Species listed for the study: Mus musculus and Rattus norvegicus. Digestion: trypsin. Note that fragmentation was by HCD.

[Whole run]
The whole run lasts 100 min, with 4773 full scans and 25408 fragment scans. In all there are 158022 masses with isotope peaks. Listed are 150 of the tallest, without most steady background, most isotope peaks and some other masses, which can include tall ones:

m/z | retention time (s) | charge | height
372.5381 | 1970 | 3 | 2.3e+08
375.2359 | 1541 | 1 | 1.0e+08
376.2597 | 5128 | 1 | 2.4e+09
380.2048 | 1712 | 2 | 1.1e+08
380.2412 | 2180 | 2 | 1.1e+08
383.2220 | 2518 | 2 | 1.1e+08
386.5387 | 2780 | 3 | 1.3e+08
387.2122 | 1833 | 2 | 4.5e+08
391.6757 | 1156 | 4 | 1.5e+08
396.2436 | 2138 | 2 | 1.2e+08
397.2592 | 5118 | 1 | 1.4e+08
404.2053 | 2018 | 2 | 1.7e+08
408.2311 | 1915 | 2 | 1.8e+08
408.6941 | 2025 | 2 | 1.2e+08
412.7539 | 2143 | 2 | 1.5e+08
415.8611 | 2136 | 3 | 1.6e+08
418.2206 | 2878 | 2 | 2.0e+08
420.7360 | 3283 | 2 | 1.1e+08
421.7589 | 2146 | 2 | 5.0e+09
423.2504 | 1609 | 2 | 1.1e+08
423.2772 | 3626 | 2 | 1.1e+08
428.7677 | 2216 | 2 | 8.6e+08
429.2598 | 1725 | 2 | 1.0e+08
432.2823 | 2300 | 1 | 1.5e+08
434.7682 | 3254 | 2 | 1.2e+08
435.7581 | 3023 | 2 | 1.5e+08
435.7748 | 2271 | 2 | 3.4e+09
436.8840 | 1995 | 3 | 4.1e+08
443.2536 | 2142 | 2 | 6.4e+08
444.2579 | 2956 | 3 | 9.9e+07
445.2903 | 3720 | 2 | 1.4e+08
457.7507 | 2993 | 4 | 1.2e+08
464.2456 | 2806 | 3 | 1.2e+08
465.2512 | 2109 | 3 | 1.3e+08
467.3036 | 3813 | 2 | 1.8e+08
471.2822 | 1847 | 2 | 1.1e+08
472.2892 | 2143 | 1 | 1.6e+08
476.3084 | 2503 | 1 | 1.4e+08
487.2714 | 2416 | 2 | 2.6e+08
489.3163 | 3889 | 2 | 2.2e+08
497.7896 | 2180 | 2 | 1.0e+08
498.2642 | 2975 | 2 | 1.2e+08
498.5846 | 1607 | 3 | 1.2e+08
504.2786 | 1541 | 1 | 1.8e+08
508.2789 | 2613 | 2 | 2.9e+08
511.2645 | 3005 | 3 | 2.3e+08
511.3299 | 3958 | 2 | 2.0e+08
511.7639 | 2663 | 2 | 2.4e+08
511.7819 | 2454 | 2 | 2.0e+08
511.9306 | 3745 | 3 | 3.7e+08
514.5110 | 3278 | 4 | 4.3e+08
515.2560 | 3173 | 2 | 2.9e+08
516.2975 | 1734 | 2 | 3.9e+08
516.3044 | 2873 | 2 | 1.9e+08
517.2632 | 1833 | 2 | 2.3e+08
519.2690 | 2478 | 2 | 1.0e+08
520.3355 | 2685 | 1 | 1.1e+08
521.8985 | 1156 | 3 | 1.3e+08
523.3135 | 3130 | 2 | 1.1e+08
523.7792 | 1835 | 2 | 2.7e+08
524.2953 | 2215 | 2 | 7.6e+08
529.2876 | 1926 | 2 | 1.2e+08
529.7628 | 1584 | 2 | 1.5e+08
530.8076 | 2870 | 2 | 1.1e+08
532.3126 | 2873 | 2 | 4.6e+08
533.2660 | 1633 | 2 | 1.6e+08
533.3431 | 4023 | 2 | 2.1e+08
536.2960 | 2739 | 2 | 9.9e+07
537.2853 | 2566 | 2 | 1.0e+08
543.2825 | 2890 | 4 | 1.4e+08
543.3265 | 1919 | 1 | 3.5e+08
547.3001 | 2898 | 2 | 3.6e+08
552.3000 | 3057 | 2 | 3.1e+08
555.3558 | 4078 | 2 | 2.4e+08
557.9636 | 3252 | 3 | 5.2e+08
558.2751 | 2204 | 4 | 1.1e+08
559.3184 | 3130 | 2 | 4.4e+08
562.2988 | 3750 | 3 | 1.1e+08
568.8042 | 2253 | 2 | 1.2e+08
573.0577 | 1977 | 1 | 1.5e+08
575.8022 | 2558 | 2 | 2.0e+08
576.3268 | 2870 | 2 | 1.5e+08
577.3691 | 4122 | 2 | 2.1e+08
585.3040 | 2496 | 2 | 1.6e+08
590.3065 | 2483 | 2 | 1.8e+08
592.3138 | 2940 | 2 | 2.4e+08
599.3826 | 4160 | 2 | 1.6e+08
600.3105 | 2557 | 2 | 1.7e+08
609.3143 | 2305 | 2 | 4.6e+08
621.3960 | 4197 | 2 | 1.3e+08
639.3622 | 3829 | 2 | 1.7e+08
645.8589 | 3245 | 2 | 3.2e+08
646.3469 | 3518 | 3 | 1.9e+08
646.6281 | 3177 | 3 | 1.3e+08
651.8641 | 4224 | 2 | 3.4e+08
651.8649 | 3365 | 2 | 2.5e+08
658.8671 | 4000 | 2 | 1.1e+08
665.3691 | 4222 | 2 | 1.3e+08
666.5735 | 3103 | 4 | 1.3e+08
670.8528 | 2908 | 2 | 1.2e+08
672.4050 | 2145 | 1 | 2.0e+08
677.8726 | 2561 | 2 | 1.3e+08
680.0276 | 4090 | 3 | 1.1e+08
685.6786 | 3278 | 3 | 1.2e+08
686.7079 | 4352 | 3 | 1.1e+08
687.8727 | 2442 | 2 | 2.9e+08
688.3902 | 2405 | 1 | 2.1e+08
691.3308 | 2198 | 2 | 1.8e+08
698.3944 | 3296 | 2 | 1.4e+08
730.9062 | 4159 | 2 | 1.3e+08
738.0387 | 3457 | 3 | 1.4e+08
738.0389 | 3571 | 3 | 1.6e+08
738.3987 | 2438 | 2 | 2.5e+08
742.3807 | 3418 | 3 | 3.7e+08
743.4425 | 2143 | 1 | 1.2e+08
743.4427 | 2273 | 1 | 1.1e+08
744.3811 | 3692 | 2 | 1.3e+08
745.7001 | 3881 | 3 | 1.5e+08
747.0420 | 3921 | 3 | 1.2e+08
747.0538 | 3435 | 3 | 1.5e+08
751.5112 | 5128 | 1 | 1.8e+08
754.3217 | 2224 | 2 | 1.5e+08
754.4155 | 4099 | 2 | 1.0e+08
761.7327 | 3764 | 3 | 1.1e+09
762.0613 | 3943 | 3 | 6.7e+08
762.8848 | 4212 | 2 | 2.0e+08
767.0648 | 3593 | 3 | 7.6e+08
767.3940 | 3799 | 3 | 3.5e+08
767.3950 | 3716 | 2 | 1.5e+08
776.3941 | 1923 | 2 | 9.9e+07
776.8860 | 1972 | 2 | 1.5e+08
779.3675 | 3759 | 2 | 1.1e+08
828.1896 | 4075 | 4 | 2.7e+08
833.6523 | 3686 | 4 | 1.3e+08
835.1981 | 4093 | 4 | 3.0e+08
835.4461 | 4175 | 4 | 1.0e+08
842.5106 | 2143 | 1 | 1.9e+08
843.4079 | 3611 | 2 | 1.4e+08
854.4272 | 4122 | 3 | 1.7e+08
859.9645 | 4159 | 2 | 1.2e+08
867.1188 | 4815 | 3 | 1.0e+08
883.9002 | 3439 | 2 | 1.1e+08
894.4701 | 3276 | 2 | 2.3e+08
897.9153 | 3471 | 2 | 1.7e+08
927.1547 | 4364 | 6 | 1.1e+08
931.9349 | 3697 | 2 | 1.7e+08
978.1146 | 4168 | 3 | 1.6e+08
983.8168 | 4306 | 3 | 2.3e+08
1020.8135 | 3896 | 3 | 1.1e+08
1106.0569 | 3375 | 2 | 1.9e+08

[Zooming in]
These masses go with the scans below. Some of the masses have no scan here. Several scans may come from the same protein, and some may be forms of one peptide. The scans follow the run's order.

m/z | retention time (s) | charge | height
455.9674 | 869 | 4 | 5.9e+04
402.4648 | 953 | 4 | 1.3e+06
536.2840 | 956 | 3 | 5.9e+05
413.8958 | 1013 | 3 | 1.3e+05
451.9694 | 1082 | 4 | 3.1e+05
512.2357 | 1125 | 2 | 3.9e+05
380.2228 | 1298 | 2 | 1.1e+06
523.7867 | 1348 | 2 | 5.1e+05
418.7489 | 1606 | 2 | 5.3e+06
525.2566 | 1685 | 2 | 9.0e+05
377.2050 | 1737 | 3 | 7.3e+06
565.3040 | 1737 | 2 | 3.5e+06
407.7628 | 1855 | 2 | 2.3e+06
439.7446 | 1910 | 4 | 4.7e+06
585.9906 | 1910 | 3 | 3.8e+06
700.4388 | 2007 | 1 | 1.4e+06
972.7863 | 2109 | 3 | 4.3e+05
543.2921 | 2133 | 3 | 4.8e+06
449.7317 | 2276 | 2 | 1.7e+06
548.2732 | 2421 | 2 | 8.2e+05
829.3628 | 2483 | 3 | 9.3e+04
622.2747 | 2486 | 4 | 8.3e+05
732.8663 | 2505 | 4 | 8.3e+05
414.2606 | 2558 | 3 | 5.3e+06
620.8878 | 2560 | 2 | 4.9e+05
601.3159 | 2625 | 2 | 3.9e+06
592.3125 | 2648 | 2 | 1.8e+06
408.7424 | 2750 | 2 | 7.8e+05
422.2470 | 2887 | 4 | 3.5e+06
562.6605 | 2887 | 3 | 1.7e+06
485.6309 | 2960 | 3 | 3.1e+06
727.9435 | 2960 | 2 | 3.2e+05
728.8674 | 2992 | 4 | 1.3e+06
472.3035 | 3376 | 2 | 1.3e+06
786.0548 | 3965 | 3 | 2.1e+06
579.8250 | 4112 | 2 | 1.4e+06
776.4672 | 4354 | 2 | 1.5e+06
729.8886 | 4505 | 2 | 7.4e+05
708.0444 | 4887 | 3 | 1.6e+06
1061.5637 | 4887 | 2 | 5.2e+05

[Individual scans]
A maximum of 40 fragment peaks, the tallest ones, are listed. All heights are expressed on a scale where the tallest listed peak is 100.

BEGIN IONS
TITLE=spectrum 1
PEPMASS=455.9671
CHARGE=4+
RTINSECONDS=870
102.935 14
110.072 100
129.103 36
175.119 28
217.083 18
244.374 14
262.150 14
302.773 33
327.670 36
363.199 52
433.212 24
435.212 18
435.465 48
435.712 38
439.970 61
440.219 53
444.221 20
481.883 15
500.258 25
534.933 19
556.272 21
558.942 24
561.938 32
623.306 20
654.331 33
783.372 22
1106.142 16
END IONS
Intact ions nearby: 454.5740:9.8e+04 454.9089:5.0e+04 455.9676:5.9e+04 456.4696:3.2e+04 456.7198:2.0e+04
Peak labels:
- imm H, 110.072
- y1, 175.119
- int SE, 217.083
- y2, 262.150
- y6^2+, 327.670
- y3, 363.199
- y8^2+, 435.712
- precursor-CH4SO^4+, 439.970
- precursor-CH4SO^4+ 13C, 440.219
- y4, 500.258
- y14^3+, 534.933
- y6, 654.331
- y7, 783.372
Matches:
1. M[+15.9949]AVRPQDHSEGPHTSR - 99%
Source protein: Receptor-type tyrosine-protein phosphatase N2 (Ptprn2, Q63475, Rattus norvegicus)

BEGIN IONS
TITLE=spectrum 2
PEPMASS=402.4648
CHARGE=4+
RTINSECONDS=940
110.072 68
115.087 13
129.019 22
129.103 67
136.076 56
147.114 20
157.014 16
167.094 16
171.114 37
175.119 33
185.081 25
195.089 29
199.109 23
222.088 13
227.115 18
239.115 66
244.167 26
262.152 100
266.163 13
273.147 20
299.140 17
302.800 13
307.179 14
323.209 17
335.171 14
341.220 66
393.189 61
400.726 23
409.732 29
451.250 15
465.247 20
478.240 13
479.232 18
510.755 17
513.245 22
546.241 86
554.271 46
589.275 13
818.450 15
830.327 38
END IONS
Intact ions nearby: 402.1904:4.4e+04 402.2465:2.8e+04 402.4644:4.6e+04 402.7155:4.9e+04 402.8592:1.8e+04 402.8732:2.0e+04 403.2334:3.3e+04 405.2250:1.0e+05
Peak labels:
- imm H, 110.072
- y1-H2O, 129.103
- y1, 147.114
- y3^2+, 171.114
- b2, 239.115
- y2, 244.167
- y3-H2O, 323.209
- y3, 341.220
- b4, 393.189
- y7-H2O^2+, 400.726
- y7^2+, 409.732
- y8-H2O^2+, 451.250
- int PDHK, 478.240
- y7, 818.450
Matches:
1. THPGPTPTPDHKPPK - 90%
Source protein: SRC kinase signaling inhibitor 1 (Srcin1, Q9QXY2, Rattus norvegicus)

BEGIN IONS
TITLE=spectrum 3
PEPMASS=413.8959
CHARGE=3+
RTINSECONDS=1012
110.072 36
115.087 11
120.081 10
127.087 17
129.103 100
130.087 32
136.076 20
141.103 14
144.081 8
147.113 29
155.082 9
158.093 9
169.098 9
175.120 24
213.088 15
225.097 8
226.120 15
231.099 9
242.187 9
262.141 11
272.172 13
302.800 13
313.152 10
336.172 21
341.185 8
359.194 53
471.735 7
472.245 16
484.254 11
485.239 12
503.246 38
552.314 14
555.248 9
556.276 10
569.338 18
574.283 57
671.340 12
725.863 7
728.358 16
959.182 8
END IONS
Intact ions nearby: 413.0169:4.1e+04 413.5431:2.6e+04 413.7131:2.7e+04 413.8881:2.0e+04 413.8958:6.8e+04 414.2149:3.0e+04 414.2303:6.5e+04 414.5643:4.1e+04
Peak labels:
- int GP-CO, 127.087
- y1-H2O, 129.103
- y1-NH3, 130.087
- int PA-CO, 141.103
- y1, 147.113
- int GP, 155.082
- int PA, 169.098
- int PD, 213.088
- int GPA, 226.120
- b2, 242.187
- y2, 262.141
- int PAGS, 313.152
- y7^2+, 336.172
- y3-H2O, 341.185
- y3, 359.194
- y5-H2O, 485.239
- y5, 503.246
- b6-NH3, 552.314
- y6-H2O, 556.276
- b6, 569.338
- y6, 574.283
- y7, 671.340
- y8, 728.358
Matches:
1. LKAAQGPAGSPDK - 99%
Source protein: SRC kinase signaling inhibitor 1 (Srcin1, Q9QXY2, Rattus norvegicus)

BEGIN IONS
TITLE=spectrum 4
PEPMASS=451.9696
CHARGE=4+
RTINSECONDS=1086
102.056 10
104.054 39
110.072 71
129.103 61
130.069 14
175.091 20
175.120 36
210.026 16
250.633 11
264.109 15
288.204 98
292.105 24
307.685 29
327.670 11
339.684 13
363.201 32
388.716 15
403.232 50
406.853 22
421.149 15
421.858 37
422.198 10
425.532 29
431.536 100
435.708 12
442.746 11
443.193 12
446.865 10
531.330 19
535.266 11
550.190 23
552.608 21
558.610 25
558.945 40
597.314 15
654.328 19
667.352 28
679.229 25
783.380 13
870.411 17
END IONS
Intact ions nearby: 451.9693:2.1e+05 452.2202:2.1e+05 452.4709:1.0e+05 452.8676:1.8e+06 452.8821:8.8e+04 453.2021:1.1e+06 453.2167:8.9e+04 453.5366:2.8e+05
Against scan 1, this peptide measures about 15.99 Da lighter. Shared peaks include that scan's y1, y3, y6, y6^2+, y7 and y8^2+.
Peak labels:
- imm E, 102.056
- imm M, 104.054
- imm H, 110.072
- a2, 175.091
- y1, 175.120
- y4^2+, 250.633
- y6^2+, 327.670
- y3, 363.201
- y8^2+, 435.708
- y15^3+, 558.610
- y15^3+ 13C, 558.945
- y5, 597.314
- y6, 654.328
- y7, 783.380
- y8, 870.411
Matches:
1. MAVRPQDHSEGPHTSR - 99%
Source protein: Receptor-type tyrosine-protein phosphatase N2 (Ptprn2, Q63475, Rattus norvegicus)

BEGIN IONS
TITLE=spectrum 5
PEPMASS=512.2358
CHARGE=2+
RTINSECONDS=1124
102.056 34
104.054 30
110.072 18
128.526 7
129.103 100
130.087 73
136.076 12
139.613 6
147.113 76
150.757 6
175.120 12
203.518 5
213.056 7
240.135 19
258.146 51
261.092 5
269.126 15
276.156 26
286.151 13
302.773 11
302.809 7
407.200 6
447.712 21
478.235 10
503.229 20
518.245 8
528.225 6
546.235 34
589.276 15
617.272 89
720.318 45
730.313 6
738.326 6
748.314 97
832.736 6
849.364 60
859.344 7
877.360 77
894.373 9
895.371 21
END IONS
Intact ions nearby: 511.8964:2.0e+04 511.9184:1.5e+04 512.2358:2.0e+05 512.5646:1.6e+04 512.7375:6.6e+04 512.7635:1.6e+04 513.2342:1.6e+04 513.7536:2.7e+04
Peak labels:
- a1, 102.056
- imm M, 104.054
- y1-H2O, 129.103
- y1-NH3, 130.087
- y1, 147.113
- y2-H2O, 258.146
- int ME, 261.092
- b2-NH3, 269.126
- y2, 276.156
- b2, 286.151
- y3, 407.200
- y7^2+, 447.712
- y4, 478.235
- precursor-H2O^2+, 503.229
- b4-H2O, 528.225
- b4, 546.235
- a5, 589.276
- b5, 617.272
- a6, 720.318
- b6-H2O, 730.313
- y6, 738.326
- b6, 748.314
- a7, 849.364
- b7-H2O, 859.344
- b7, 877.360
Matches:
1. ERMEAMEK - 99%
Source protein: SRC kinase signaling inhibitor 1 (Srcin1, Q9QXY2, Rattus norvegicus)

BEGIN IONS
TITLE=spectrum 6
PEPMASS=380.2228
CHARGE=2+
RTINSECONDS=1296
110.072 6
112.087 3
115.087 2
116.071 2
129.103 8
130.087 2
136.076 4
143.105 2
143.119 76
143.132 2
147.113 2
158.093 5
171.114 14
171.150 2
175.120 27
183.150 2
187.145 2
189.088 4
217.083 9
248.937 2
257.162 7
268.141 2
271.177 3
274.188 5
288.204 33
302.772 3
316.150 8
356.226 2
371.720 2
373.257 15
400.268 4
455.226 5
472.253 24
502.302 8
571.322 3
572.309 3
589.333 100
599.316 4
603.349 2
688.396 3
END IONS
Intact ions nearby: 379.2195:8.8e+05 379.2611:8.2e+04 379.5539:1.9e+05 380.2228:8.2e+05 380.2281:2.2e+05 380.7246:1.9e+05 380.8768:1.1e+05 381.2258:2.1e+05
Peak labels:
- imm R-NH3, 112.087
- a2, 143.119
- y1-NH3, 158.093
- b2, 171.114
- y1, 175.120
- int SE-CO, 189.088
- int SE, 217.083
- y2-NH3, 257.162
- y2, 274.188
- int VSE, 316.150
- y3, 373.257
- y4, 502.302
- y5-H2O, 571.322
- y5-NH3, 572.309
- y5, 589.333
- y6, 688.396
Matches:
1. AVSEVVR - 99%
Source protein: SRC kinase signaling inhibitor 1 (Srcin1, Q9QXY2, Rattus norvegicus)

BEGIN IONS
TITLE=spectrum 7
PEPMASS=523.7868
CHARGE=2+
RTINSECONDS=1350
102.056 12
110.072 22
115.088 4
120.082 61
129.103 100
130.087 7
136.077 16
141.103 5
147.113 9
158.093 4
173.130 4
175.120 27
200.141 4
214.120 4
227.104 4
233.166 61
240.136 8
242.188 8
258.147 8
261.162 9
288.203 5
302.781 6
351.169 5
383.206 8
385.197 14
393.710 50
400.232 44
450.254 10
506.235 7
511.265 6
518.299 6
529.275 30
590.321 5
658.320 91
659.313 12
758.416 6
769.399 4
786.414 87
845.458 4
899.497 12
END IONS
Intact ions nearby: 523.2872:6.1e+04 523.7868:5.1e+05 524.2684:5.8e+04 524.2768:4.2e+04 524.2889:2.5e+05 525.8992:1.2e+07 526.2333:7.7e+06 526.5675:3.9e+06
Peak labels:
- imm E, 102.056
- imm F, 120.082
- y1-NH3, 158.093
- y1, 175.120
- int EP, 227.104
- a2, 233.166
- int KE-H2O, 240.136
- int LK, 242.188
- int KE, 258.147
- b2, 261.162
- y3-NH3, 383.206
- y6-NH3^2+, 385.197
- y6^2+, 393.710
- y3, 400.232
- y7^2+, 450.254
- y4-H2O, 511.265
- b4, 518.299
- y4, 529.275
- y5, 658.320
- y6, 786.414
- y7, 899.497
Matches:
1. FLKEEPQR - 99%
Source protein: SRC kinase signaling inhibitor 1 (Srcin1, Q9QXY2, Rattus norvegicus)

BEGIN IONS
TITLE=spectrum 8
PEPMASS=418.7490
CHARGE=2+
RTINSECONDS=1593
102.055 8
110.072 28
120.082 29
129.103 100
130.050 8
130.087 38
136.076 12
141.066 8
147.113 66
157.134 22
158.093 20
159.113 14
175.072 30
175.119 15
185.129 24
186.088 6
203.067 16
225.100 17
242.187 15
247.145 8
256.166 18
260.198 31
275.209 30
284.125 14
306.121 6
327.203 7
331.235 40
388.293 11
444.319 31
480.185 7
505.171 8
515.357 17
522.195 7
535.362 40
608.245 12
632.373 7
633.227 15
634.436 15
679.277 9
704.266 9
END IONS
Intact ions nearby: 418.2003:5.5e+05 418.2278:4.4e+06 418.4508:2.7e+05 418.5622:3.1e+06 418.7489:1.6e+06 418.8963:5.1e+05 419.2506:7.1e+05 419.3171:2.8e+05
Peak labels:
- imm F, 120.082
- y1-H2O, 129.103
- y1-NH3, 130.087
- y1, 147.113
- a2, 175.072
- b2, 203.067
- y2, 275.209
- b3-H2O, 284.125
- y3, 388.293
- y4, 535.362
- y5, 634.436
Matches:
1. DSVFIKK - 99%
Source protein: SRC kinase signaling inhibitor 1 (Srcin1, Q9QXY2, Rattus norvegicus)

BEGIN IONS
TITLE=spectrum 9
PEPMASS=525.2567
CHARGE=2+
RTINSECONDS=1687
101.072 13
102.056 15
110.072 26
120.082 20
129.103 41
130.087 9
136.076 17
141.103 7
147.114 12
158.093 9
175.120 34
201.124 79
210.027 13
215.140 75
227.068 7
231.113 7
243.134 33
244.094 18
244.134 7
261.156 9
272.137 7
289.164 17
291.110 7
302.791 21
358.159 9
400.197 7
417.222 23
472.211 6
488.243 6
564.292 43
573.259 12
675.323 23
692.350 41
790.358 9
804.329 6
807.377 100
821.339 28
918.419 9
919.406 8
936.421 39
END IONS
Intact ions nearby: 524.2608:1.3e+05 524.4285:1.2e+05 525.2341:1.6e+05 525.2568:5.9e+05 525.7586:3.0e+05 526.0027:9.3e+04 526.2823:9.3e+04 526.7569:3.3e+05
Peak labels:
- imm Q, 101.072
- imm E, 102.056
- imm F, 120.082
- y1-NH3, 158.093
- y1, 175.120
- a2, 215.140
- b2, 243.134
- int DQ, 244.094
- y2-NH3, 272.137
- y2, 289.164
- b3, 358.159
- y3-NH3, 400.197
- y3, 417.222
- y4, 564.292
- y5-NH3, 675.323
- y5, 692.350
- y6-NH3, 790.358
- y6, 807.377
- y7-H2O, 918.419
- y7, 936.421
Matches:
1. LEDQFQNR - 99%
Source protein: Receptor-type tyrosine-protein phosphatase N2 (Ptprn2, Q63475, Rattus norvegicus)

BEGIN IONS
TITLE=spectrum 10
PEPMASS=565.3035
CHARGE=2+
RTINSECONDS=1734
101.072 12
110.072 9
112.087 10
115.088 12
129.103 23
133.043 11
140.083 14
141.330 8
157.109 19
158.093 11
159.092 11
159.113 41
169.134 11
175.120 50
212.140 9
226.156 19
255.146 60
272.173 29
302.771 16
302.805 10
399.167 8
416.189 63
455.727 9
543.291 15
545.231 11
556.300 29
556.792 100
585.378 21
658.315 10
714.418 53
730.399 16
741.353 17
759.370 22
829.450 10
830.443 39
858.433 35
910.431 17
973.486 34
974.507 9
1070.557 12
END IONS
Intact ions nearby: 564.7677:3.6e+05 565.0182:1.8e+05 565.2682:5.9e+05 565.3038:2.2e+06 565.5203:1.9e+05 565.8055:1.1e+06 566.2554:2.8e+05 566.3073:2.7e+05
Peak labels:
- imm R-NH3, 112.087
- y1-H2O, 157.109
- y1-NH3, 158.093
- y1, 175.120
- y2-NH3, 255.146
- y2, 272.173
- b4-NH3, 399.167
- b4, 416.189
- b5, 545.231
- precursor-H2O^2+, 556.300
- precursor-NH3^2+, 556.792
- y5, 585.378
- b6, 658.315
- y6, 714.418
- b7-H2O, 741.353
- b7, 759.370
- y7, 829.450
- a8, 830.443
- b8, 858.433
- y9, 973.486
Matches:
1. RGSDELTVPR - 99%
Source protein: SRC kinase signaling inhibitor 1 (Srcin1, Q9QXY2, Rattus norvegicus)

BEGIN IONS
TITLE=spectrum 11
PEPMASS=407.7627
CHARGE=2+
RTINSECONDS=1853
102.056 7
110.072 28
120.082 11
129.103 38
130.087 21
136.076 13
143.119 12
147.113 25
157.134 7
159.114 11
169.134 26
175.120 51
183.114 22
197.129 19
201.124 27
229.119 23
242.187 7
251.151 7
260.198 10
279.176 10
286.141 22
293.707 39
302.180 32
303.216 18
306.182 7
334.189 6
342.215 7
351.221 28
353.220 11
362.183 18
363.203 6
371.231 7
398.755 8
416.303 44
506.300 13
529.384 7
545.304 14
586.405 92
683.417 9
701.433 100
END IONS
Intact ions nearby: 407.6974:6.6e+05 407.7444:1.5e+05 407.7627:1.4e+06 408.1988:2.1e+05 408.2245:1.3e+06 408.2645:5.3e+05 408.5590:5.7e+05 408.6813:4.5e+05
Peak labels:
- y1, 175.120
- a2, 201.124
- b2, 229.119
- int LK, 242.187
- b3, 286.141
- y5^2+, 293.707
- y2, 303.216
- y6-H2O^2+, 342.215
- y6^2+, 351.221
- precursor-H2O^2+, 398.755
- y3, 416.303
- y4, 529.384
- y5, 586.405
- y6-H2O, 683.417
- y6, 701.433
Matches:
1. LDGLLKR - 99%
Source protein: SRC kinase signaling inhibitor 1 (Srcin1, Q9QXY2, Rattus norvegicus)

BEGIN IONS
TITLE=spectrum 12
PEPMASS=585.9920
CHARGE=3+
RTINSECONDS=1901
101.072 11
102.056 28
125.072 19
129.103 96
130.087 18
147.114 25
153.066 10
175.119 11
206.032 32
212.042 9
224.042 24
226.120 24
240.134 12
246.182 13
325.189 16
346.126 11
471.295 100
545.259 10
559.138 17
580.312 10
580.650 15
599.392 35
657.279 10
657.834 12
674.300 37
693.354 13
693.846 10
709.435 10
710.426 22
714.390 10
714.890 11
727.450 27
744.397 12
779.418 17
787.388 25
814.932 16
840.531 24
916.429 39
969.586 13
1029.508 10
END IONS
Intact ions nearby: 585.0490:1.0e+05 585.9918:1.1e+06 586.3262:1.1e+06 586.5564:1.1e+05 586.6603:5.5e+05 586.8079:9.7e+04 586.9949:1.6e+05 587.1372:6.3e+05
Peak labels:
- imm Q, 101.072
- imm E, 102.056
- y1-H2O, 129.103
- y1-NH3, 130.087
- y1, 147.114
- int PQ, 226.120
- y2, 246.182
- int PQV, 325.189
- int ESE, 346.126
- y4, 471.295
- b5, 545.259
- precursor-NH3^3+, 580.312
- precursor-NH3^3+ 13C, 580.650
- y5, 599.392
- b6-NH3, 657.279
- b6, 674.300
- y6-NH3, 710.426
- y12^2+, 714.390
- y12^2+ 13C, 714.890
- y6, 727.450
- b7, 787.388
- y7, 840.531
- b8, 916.429
- y8, 969.586
- b9, 1029.508
Matches:
1. KAESEELEIQKPQVK - 99%
Source protein: SRC kinase signaling inhibitor 1 (Srcin1, Q9QXY2, Rattus norvegicus)

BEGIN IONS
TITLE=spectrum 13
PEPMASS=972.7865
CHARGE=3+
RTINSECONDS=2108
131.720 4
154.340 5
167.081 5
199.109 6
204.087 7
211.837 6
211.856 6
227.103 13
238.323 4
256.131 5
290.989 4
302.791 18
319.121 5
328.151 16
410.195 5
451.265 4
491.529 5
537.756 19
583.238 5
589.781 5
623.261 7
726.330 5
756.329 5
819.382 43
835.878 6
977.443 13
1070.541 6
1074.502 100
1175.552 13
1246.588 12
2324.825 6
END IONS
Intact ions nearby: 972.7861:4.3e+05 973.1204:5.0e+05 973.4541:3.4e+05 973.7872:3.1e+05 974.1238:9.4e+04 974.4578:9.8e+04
Peak labels:
- int TP, 199.109
- int EP, 227.103
- int PSA, 256.131
- int PET, 328.151
- y8^2+, 410.195
- y11^2+, 537.756
- b6-H2O, 583.238
- y6, 623.261
- y8, 819.382
- b17^2+, 835.878
- y10, 977.443
- y11, 1074.502
- y12, 1175.552
- y13, 1246.588
Matches:
1. GSEPETPSEKIEGSNGAATPSAPVC[+57.0215]GSGSR - 60%
Source protein: SRC kinase signaling inhibitor 1 (Srcin1, Q9QXY2, Rattus norvegicus), if the peptide is right

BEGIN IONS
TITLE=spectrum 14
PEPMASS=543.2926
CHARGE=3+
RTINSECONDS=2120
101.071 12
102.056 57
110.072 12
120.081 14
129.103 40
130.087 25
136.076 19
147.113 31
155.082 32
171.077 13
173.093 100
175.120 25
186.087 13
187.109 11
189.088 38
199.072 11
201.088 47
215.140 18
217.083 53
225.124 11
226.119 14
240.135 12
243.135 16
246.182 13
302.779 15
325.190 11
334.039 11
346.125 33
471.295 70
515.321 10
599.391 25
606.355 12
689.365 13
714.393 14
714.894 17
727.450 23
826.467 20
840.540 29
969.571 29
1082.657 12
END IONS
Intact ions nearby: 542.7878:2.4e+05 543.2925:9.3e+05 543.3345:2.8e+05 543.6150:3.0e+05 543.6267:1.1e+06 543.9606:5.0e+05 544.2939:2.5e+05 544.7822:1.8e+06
Compared with scan 12, the neutral mass is about 128.10 Da lighter. Recurring here: that scan's y1, y2, y4, y5, y6, y7, y8 and y12^2+.
Peak labels:
- imm Q, 101.071
- imm E, 102.056
- y1-H2O, 129.103
- y1-NH3, 130.087
- y1, 147.113
- a2, 173.093
- int ES-CO, 189.088
- int ES-H2O, 199.072
- b2, 201.088
- int EL-CO, 215.140
- int ES, 217.083
- int EL-H2O, 225.124
- int PQ, 226.119
- int EL, 243.135
- y2, 246.182
- int PQV, 325.190
- int ESE, 346.125
- y4, 471.295
- y5, 599.391
- y10^2+, 606.355
- y12^2+, 714.393
- y12^2+ 13C, 714.894
- y6, 727.450
- y7, 840.540
- y8, 969.571
- y9, 1082.657
Matches:
1. AESEELEIQKPQVK - 99%
Source protein: SRC kinase signaling inhibitor 1 (Srcin1, Q9QXY2, Rattus norvegicus)

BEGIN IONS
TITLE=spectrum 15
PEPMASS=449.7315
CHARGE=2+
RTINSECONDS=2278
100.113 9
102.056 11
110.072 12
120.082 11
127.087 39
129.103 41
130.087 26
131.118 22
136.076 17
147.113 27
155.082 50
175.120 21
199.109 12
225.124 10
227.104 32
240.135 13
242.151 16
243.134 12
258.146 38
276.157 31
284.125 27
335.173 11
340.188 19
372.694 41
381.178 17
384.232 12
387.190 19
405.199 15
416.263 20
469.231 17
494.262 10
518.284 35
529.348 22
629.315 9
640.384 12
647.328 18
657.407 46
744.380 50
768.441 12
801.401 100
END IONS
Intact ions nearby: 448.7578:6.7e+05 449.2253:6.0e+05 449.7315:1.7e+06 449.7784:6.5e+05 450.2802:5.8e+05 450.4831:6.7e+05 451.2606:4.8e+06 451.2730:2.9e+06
Peak labels:
- imm E, 102.056
- a2, 127.087
- y1-H2O, 129.103
- y1-NH3, 130.087
- y1, 147.113
- b2, 155.082
- int PE-CO, 199.109
- int EL-H2O, 225.124
- int PE, 227.104
- int EL, 243.134
- y2-H2O, 258.146
- y2, 276.157
- int GPE, 284.125
- int PEL, 340.188
- y6^2+, 372.694
- b4, 381.178
- y3-H2O, 387.190
- y3, 405.199
- int PELE, 469.231
- b5, 494.262
- y4, 518.284
- y5-H2O, 629.315
- y5, 647.328
- y6, 744.380
- y7, 801.401
Matches:
1. PGPELEEK - 99%
Source protein: SRC kinase signaling inhibitor 1 (Srcin1, Q9QXY2, Rattus norvegicus)

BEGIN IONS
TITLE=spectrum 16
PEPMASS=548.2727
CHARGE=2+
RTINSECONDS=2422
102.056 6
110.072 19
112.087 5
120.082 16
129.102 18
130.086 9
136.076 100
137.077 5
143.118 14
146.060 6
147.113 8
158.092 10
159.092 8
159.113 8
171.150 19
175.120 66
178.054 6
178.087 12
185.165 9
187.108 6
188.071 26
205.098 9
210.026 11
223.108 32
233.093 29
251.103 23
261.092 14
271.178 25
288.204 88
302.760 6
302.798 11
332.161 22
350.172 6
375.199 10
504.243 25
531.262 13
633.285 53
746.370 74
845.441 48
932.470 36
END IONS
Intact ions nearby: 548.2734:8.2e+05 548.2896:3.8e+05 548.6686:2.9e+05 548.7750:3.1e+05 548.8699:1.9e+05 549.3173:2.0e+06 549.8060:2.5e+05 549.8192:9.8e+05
Peak labels:
- imm E, 102.056
- imm R-NH3, 112.087
- imm Y, 136.076
- y1-NH3, 158.092
- int SV-CO, 159.113
- y1, 175.120
- int SV, 187.108
- a2, 223.108
- b2-H2O, 233.093
- b2, 251.103
- b3-H2O, 332.161
- b3, 350.172
- y3, 375.199
- y4, 504.243
- y5, 633.285
- y6, 746.370
- y7, 845.441
- y8, 932.470
Matches:
1. YSVLEEAER - 99%
Source protein: RCG49299 (Pcdhb5, A6J361, Rattus norvegicus)

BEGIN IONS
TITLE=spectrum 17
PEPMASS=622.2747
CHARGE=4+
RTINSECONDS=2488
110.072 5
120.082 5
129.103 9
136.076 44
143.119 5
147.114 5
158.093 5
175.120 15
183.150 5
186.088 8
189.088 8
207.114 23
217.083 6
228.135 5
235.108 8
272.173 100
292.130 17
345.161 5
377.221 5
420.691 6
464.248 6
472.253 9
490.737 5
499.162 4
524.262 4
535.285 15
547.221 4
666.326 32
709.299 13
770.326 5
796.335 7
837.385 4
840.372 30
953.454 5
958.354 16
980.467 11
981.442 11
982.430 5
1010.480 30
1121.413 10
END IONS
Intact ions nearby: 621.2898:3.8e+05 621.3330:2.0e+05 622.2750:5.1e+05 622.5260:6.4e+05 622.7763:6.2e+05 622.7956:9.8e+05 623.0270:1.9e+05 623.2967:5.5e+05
Peak labels:
- imm H, 110.072
- imm Y, 136.076
- y1-NH3, 158.093
- y1, 175.120
- int NA, 186.088
- a2, 189.088
- b2, 217.083
- int IN, 228.135
- y2, 272.173
- y8^2+, 490.737
- int MDHD, 499.162
- y4, 524.262
- int PIMDHD, 709.299
- y6, 770.326
- b9, 958.354
- y8, 980.467
- b10, 1121.413
Matches:
1. SENSHSNSDYINASPIMDHDPR - 90%
Source protein: Receptor-type tyrosine-protein phosphatase N2 (Ptprn2, Q63475, Rattus norvegicus)

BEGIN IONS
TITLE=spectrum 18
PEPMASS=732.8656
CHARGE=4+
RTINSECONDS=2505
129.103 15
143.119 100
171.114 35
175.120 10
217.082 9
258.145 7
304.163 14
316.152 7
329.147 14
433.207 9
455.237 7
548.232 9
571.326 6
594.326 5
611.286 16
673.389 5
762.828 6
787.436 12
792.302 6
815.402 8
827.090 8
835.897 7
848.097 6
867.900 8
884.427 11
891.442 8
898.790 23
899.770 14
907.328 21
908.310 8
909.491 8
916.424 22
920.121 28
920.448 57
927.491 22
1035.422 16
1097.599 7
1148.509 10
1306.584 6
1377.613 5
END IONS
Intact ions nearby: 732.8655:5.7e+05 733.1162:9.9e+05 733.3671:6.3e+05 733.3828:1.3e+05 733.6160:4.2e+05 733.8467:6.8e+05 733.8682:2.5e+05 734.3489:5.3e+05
Peak labels:
- a2, 143.119
- b2, 171.114
- y1, 175.120
- int SE, 217.082
- b3, 258.145
- y2, 304.163
- int VSE, 316.152
- y3, 433.207
- int PPIM[+15.9949], 455.237
- y4, 548.232
- y16^3+, 611.286
- y13^2+, 762.828
- y6, 792.302
- y15-CH4SO^2+, 835.897
- y23^3+, 848.097
- y15^2+, 867.900
- y16-CH4SO^2+, 884.427
- y7, 907.328
- y16^2+, 916.424
- y25^3+, 920.121
- y25^3+ 13C, 920.448
- y8, 1035.422
- b11, 1097.599
- y9, 1148.509
- y11, 1306.584
- y12, 1377.613
Matches:
1. AVSEVVRPASTPPIM[+15.9949]ASAIKDEDDEER - 99%
Source protein: SRC kinase signaling inhibitor 1 (Srcin1, Q9QXY2, Rattus norvegicus)

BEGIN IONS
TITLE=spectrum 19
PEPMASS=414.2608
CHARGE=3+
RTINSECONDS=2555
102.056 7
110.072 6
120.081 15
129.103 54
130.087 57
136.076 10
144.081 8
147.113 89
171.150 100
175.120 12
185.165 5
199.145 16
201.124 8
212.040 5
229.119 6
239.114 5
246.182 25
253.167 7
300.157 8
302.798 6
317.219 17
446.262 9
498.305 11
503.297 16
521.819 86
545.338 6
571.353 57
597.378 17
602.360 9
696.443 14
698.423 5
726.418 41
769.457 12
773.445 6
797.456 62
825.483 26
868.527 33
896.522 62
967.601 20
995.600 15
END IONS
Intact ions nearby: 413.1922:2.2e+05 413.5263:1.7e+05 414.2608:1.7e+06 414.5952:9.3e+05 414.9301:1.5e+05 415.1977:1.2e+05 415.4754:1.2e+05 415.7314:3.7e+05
Peak labels:
- imm E, 102.056
- y1-H2O, 129.103
- y1-NH3, 130.087
- y1, 147.113
- a2, 171.150
- b2, 199.145
- int VE-CO, 201.124
- int VE, 229.119
- y2, 246.182
- int VEA, 300.157
- y3, 317.219
- y4, 446.262
- b9^2+, 498.305
- y9^2+, 521.819
- y10^2+, 571.353
- b6, 696.443
- y7, 773.445
- a9, 967.601
- b9, 995.600
Matches:
1. VVLRVEVEAVK - 99%
Source protein: SRC kinase signaling inhibitor 1 (Srcin1, Q9QXY2, Rattus norvegicus)

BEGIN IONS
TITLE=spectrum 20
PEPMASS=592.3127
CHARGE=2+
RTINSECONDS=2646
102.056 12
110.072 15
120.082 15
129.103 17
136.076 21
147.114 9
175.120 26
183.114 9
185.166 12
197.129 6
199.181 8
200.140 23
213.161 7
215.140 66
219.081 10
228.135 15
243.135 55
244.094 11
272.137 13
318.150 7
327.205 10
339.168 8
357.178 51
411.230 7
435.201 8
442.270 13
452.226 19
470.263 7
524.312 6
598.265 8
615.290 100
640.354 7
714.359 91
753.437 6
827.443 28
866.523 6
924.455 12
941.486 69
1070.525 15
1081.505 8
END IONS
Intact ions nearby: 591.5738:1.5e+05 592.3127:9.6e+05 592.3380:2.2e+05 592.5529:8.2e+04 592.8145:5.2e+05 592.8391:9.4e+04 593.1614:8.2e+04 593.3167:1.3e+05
Peak labels:
- imm E, 102.056
- imm Y, 136.076
- y1, 175.120
- int LV-CO, 185.166
- int NL-CO, 200.140
- int LV, 213.161
- a2, 215.140
- int NL, 228.135
- b2, 243.135
- int EN, 244.094
- y2-NH3, 272.137
- int NLV, 327.205
- b3-H2O, 339.168
- b3, 357.178
- y3-NH3, 435.201
- a4, 442.270
- y3, 452.226
- b4, 470.263
- y4-NH3, 598.265
- y4, 615.290
- y5, 714.359
- y6, 827.443
- y7-NH3, 924.455
- y7, 941.486
- y8, 1070.525
Matches:
1. LENLVYYNR - 99%
Source protein: CaM kinase-like vesicle-associated protein (Camkv, Q63092, Rattus norvegicus)
Looks chimeric with: SMVLLLHSQR/2 at m/z 592.34, with b2 219.081, b3 318.150, y5 640.354, y6 753.437, y7 866.523

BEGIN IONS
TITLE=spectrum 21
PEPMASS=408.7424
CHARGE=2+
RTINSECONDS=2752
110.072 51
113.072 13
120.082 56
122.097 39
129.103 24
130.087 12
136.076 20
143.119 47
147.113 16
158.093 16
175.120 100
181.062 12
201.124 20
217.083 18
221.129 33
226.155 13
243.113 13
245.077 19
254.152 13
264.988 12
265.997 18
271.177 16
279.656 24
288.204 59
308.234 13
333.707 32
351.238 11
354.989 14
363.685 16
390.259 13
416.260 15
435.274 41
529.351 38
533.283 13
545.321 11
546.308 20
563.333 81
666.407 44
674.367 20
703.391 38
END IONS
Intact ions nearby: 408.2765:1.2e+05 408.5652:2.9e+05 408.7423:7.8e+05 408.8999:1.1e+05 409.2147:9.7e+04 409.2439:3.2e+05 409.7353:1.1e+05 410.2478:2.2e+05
Peak labels:
- imm F, 120.082
- y1-NH3, 158.093
- y1, 175.120
- a3, 226.155
- b3, 254.152
- y2-NH3, 271.177
- y2, 288.204
- y3, 435.274
- y4-H2O, 545.321
- y4-NH3, 546.308
- y4, 563.333
- y6, 703.391
Matches:
1. LT[-18.0106]GQFIR - 85%
Source protein: Kinesin-like protein KIF1C (Kif1c, O35071, Mus musculus)

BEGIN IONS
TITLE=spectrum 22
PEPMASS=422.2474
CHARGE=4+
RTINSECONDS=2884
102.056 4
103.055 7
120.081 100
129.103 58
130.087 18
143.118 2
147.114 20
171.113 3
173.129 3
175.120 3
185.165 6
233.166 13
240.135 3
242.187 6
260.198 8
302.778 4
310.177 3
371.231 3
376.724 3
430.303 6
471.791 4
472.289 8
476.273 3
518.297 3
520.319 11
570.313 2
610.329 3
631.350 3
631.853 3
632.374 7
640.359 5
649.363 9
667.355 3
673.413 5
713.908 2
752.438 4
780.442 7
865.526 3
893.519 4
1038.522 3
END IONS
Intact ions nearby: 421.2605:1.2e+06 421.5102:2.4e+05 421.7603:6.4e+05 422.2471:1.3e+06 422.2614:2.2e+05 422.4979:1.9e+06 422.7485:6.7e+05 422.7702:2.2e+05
Peak labels:
- imm E, 102.056
- imm F, 120.081
- y1-H2O, 129.103
- y1-NH3, 130.087
- int GL-CO, 143.118
- y1, 147.114
- int GL, 171.113
- a2, 233.166
- y2-H2O, 242.187
- y2, 260.198
- int LKE, 371.231
- y4, 430.303
- y8^2+, 471.791
- b4, 518.297
- y9^2+, 520.319
- int PQRLD, 610.329
- y11-H2O^2+, 640.359
- y11^2+, 649.363
- int PQRLDG, 667.355
Matches:
1. FLKEEPQRLDGLLK - 99%
Source protein: SRC kinase signaling inhibitor 1 (Srcin1, Q9QXY2, Rattus norvegicus)

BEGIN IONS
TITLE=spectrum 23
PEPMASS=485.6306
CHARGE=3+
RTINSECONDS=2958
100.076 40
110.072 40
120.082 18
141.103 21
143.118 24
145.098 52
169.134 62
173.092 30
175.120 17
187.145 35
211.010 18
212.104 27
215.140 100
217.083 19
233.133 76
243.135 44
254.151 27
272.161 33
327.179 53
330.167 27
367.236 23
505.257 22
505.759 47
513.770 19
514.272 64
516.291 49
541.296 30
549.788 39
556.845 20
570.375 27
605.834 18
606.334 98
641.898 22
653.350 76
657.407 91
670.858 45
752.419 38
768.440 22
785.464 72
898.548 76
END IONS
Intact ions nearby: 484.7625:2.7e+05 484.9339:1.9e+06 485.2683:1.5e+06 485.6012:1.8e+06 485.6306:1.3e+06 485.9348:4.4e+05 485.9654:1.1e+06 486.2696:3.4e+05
Peak labels:
- a2, 145.098
- b2, 173.092
- b3-H2O, 212.104
- int TGL-H2O, 254.151
- int TGL, 272.161
- y10^2+, 556.845
- y5, 570.375
- y12^2+, 641.898
- y6, 657.407
- y7-NH3, 768.440
- y7, 785.464
- y8, 898.548
Matches:
1. ATGLTILQSGIRPK - 90%
Source protein: Receptor-type tyrosine-protein phosphatase N2 (Ptprn2, Q63475, Rattus norvegicus)

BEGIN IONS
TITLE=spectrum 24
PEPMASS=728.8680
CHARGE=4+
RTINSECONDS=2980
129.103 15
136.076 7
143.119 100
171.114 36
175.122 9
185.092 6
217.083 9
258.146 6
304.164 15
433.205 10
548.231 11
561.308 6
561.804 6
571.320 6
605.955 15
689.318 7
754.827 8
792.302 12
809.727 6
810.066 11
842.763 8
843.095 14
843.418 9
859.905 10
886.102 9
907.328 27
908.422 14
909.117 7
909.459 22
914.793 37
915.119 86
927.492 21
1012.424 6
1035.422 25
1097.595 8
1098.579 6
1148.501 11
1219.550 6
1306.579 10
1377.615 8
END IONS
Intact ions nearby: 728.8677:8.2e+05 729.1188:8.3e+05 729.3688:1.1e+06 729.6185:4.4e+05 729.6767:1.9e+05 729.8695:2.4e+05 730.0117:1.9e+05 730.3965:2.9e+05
Compared with scan 18, this peptide measures about 15.99 Da lighter. Recurring here: scan 18's y3, y4, y6, y7, y8, y9, y11 and y12. Moved by the same mass, divided by the ion's charge: that scan's y13^2+ to 754.827, y15^2+ to 859.905, y16^2+ to 908.422, y16^3+ to 605.955, y23^3+ to 842.763.
Peak labels:
- a2, 143.119
- b2, 171.114
- y1, 175.122
- int SE, 217.083
- b3, 258.146
- y2, 304.164
- y3, 433.205
- y4, 548.231
- y16^3+, 605.955
- y12^2+, 689.318
- y13^2+, 754.827
- y6, 792.302
- y22^3+, 809.727
- y22^3+ 13C, 810.066
- y23^3+, 842.763
- y23^3+ 13C, 843.095
- y15^2+, 859.905
- y7, 907.328
- y16^2+, 908.422
- y25^3+, 914.793
- y25^3+ 13C, 915.119
- y8, 1035.422
- b11, 1097.595
- y9, 1148.501
- y10, 1219.550
- y11, 1306.579
- y12, 1377.615
Matches:
1. AVSEVVRPASTPPIMASAIKDEDDEER - 99%
Source protein: SRC kinase signaling inhibitor 1 (Srcin1, Q9QXY2, Rattus norvegicus)

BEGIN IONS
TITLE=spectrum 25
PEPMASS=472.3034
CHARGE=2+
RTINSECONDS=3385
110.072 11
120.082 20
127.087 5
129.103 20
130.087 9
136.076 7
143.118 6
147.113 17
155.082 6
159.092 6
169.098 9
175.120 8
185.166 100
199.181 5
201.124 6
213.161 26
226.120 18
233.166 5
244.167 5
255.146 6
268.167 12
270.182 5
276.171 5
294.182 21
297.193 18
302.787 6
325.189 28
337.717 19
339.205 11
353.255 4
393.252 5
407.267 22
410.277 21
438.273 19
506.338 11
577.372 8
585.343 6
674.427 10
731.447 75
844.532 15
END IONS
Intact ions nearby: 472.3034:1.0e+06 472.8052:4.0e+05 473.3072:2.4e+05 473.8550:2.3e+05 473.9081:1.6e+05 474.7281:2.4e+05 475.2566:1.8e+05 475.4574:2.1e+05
Peak labels:
- imm F, 120.082
- int GP-CO, 127.087
- y1-H2O, 129.103
- y1-NH3, 130.087
- y1, 147.113
- int GP, 155.082
- int PA, 169.098
- a2, 185.166
- b2, 213.161
- int GPA, 226.120
- int LGP, 268.167
- b3, 270.182
- y2-H2O, 276.171
- y2, 294.182
- int GPAV, 325.189
- y6^2+, 337.717
- int LGPA, 339.205
- y3, 407.267
- a5, 410.277
- b5, 438.273
- y4, 506.338
- y5, 577.372
- y6, 674.427
- y7, 731.447
- y8, 844.532
Matches:
1. VLGPAVIFK - 99%
Source protein: Receptor-type tyrosine-protein phosphatase N2 (Ptprn2, Q63475, Rattus norvegicus)

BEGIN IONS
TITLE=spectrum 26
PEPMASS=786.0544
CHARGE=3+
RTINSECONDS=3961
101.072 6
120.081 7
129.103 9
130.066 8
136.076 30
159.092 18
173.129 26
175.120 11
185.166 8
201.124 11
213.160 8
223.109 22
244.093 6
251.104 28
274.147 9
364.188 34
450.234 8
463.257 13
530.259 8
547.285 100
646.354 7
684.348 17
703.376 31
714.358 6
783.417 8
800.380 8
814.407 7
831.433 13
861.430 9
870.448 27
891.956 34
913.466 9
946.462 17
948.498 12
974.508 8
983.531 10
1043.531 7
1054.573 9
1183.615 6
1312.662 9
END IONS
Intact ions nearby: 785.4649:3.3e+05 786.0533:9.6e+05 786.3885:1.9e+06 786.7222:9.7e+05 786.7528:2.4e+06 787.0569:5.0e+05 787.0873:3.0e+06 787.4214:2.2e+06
Peak labels:
- imm Q, 101.072
- imm F, 120.081
- imm Y, 136.076
- imm W, 159.092
- a2, 173.129
- y1, 175.120
- b2, 201.124
- int DQ, 244.093
- y5^2+, 274.147
- y4, 450.234
- y5-NH3, 530.259
- y5, 547.285
- y6, 646.354
- y7, 703.376
- b6, 714.358
- y8-NH3, 814.407
- y8, 831.433
- b7, 861.430
- y9, 946.462
- b8, 974.508
- b9-H2O, 1043.531
Matches:
1. TVTQFHFLSWYDQGVPSSTR - 99%
Source protein: Receptor-type tyrosine-protein phosphatase N2 (Ptprn2, Q63475, Rattus norvegicus)

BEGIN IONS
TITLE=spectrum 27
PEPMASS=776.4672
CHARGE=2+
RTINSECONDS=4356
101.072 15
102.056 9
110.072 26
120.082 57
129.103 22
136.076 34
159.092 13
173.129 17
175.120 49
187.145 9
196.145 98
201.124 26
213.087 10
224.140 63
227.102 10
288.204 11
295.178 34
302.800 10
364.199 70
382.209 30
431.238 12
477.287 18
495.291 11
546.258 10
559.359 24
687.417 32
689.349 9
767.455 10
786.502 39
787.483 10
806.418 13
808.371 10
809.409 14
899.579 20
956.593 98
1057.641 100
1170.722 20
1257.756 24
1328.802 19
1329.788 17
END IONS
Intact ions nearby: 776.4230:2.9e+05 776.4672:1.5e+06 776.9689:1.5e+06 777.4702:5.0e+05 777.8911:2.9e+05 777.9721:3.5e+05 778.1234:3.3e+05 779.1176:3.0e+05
Peak labels: none
Matches: no reliable match

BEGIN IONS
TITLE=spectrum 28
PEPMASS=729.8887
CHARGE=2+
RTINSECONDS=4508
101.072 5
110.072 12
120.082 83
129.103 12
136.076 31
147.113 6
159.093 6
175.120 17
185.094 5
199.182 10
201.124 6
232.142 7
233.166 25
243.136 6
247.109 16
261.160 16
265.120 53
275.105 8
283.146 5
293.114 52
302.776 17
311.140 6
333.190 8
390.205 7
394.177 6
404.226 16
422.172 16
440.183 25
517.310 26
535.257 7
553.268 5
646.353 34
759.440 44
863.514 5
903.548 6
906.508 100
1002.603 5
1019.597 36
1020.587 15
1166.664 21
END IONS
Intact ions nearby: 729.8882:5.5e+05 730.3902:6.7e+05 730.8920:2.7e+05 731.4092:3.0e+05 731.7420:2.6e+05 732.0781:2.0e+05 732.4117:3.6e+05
Peak labels:
- imm F, 120.082
- imm Y, 136.076
- y1, 175.120
- y2, 232.142
- int FI-CO, 233.166
- int LE, 243.136
- int FI, 261.160
- a2, 265.120
- b2-H2O, 275.105
- int YF-CO, 283.146
- b2, 293.114
- int YF, 311.140
- y3, 333.190
- int FLE, 390.205
- y4, 404.226
- b3-H2O, 422.172
- b3, 440.183
- y5, 517.310
- b4-H2O, 535.257
- b4, 553.268
- y6, 646.353
- y7, 759.440
- y8, 906.508
- y9, 1019.597
- y10, 1166.664
Matches:
1. EYFIFLELATGR - 99%
Source protein: CaM kinase-like vesicle-associated protein (Camkv, Q63092, Rattus norvegicus)

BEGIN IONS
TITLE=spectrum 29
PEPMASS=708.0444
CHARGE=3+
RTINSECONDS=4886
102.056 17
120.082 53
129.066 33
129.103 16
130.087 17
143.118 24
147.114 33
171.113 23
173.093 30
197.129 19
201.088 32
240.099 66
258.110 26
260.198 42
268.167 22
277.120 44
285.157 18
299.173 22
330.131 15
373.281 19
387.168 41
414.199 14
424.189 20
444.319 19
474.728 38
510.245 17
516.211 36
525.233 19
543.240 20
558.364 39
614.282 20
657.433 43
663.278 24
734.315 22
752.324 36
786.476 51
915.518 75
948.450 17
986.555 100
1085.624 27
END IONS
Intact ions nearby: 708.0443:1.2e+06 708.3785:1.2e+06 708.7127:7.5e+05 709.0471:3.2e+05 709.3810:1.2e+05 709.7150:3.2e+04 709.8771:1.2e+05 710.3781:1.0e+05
Peak labels:
- a1, 102.056
- imm F, 120.082
- y1-H2O, 129.103
- y1-NH3, 130.087
- int AV-CO, 143.118
- y1, 147.114
- int AV, 171.113
- int TA, 173.093
- int AE, 201.088
- b2-H2O, 240.099
- b2, 258.110
- y2, 260.198
- int FE, 277.120
- int VNA, 285.157
- int NAI, 299.173
- int AEE, 330.131
- y3, 373.281
- b3-H2O, 387.168
- int EVNA, 414.199
- int FEF, 424.189
- y4, 444.319
- b4-H2O, 516.211
- y5, 558.364
- y6, 657.433
- b5-H2O, 663.278
- b6-H2O, 734.315
- b6, 752.324
- y7, 786.476
- y8, 915.518
- b8-H2O, 948.450
- y9, 986.555
- y10, 1085.624
Matches:
1. EQFEFALTAVAEEVNAILK - 99%
Source protein: Receptor-type tyrosine-protein phosphatase N2 (Ptprn2, Q63475, Rattus norvegicus)

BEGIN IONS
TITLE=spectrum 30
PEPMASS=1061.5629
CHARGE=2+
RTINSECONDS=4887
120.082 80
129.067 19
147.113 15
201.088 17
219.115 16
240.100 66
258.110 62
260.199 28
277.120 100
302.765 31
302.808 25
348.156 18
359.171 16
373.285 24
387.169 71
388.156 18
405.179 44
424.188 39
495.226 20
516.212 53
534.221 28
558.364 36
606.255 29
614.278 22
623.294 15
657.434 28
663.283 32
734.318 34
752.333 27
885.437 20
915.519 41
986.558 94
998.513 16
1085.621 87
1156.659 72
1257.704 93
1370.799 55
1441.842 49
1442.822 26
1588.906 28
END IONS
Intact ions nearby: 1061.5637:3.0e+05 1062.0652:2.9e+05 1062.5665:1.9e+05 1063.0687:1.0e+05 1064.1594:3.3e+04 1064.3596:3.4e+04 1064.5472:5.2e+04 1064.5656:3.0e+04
The same neutral mass as scan 29, at another charge and at about the same time. Recurring here: scan 29's y1, y2, y3, y5, y6, y8, y9 and y10.
Peak labels:
- imm F, 120.082
- y1, 147.113
- int AE, 201.088
- int FA, 219.115
- b2-H2O, 240.100
- b2, 258.110
- y2, 260.199
- int FE, 277.120
- int EFA, 348.156
- y3, 373.285
- b3-H2O, 387.169
- b3-NH3, 388.156
- b3, 405.179
- int FEF, 424.188
- int FEFA, 495.226
- b4-H2O, 516.212
- b4, 534.221
- y5, 558.364
- y6, 657.434
- b5-H2O, 663.283
- b6-H2O, 734.318
- b6, 752.333
- y8, 915.519
- y9, 986.558
- y10, 1085.621
- y11, 1156.659
- y12, 1257.704
- y13, 1370.799
- y14, 1441.842
- y15, 1588.906
Matches:
1. EQFEFALTAVAEEVNAILK - 99%
Source protein: Receptor-type tyrosine-protein phosphatase N2 (Ptprn2, Q63475, Rattus norvegicus)

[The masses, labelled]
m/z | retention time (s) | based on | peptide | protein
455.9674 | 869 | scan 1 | M[+15.9949]AVRPQDHSEGPHTSR | Ptprn2
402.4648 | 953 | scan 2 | THPGPTPTPDHKPPK | Srcin1
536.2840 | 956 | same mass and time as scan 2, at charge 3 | THPGPTPTPDHKPPK | Srcin1
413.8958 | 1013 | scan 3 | LKAAQGPAGSPDK | Srcin1
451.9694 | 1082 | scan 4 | MAVRPQDHSEGPHTSR | Ptprn2
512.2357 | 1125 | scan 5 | ERMEAMEK | Srcin1
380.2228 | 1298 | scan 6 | AVSEVVR | Srcin1
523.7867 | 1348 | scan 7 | FLKEEPQR | Srcin1
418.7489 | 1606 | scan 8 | DSVFIKK | Srcin1
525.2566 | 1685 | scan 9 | LEDQFQNR | Ptprn2
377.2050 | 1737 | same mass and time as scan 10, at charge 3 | RGSDELTVPR | Srcin1
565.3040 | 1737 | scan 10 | RGSDELTVPR | Srcin1
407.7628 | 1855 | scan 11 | LDGLLKR | Srcin1
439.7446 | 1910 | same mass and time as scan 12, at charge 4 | KAESEELEIQKPQVK | Srcin1
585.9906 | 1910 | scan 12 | KAESEELEIQKPQVK | Srcin1
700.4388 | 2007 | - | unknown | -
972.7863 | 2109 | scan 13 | GSEPETPSEKIEGSNGAATPSAPVC[+57.0215]GSGSR (uncertain) | Srcin1, if the peptide is right
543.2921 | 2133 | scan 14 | AESEELEIQKPQVK | Srcin1
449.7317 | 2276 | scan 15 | PGPELEEK | Srcin1
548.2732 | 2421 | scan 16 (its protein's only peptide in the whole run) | YSVLEEAER | Pcdhb5 (rests on one peptide)
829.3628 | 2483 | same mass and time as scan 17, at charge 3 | SENSHSNSDYINASPIMDHDPR | Ptprn2
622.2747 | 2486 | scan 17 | SENSHSNSDYINASPIMDHDPR | Ptprn2
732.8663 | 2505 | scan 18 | AVSEVVRPASTPPIM[+15.9949]ASAIKDEDDEER | Srcin1
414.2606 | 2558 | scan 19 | VVLRVEVEAVK | Srcin1
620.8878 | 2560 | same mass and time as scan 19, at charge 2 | VVLRVEVEAVK | Srcin1
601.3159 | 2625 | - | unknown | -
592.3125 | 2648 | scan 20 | LENLVYYNR | Camkv
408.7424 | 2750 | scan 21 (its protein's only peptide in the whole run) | LT[-18.0106]GQFIR | Kif1c (rests on one peptide)
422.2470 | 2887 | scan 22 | FLKEEPQRLDGLLK | Srcin1
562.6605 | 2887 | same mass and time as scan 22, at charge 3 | FLKEEPQRLDGLLK | Srcin1
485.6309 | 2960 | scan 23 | ATGLTILQSGIRPK | Ptprn2
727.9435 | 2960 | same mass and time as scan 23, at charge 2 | ATGLTILQSGIRPK | Ptprn2
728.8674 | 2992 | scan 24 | AVSEVVRPASTPPIMASAIKDEDDEER | Srcin1
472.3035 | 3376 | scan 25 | VLGPAVIFK | Ptprn2
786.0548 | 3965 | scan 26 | TVTQFHFLSWYDQGVPSSTR | Ptprn2
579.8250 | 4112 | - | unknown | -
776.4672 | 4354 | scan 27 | unknown | -
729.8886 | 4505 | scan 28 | EYFIFLELATGR | Camkv
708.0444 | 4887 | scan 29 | EQFEFALTAVAEEVNAILK | Ptprn2
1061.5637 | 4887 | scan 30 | EQFEFALTAVAEEVNAILK | Ptprn2

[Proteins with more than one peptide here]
- Scans 1, 4, 9, 17, 23, 25, 26, 29 and 30: 7 peptides of Receptor-type tyrosine-protein phosphatase N2 (Ptprn2, Q63475, Rattus norvegicus). These scans cover residues 458-465, 538-546, 573-586, 663-678, 780-801, 891-910 and 982-1000 of its 1004 residues.
- Scans 2, 3, 5, 6, 7, 8, 10, 11, 12, 14, 15, 18, 19, 22 and 24: 14 peptides of SRC kinase signaling inhibitor 1 (Srcin1, Q9QXY2, Rattus norvegicus). These scans cover residues 601-608, 789-796, 823-848, 988-1002, 1019-1028, 1068-1088, 1092-1118 and 1143-1155 of its 1197 residues. Scan 13 may belong here too.
- Scans 20 and 28: 2 peptides of CaM kinase-like vesicle-associated protein (Camkv, Q63092, Rattus norvegicus). These scans cover residues 94-105 and 148-156 of its 504 residues.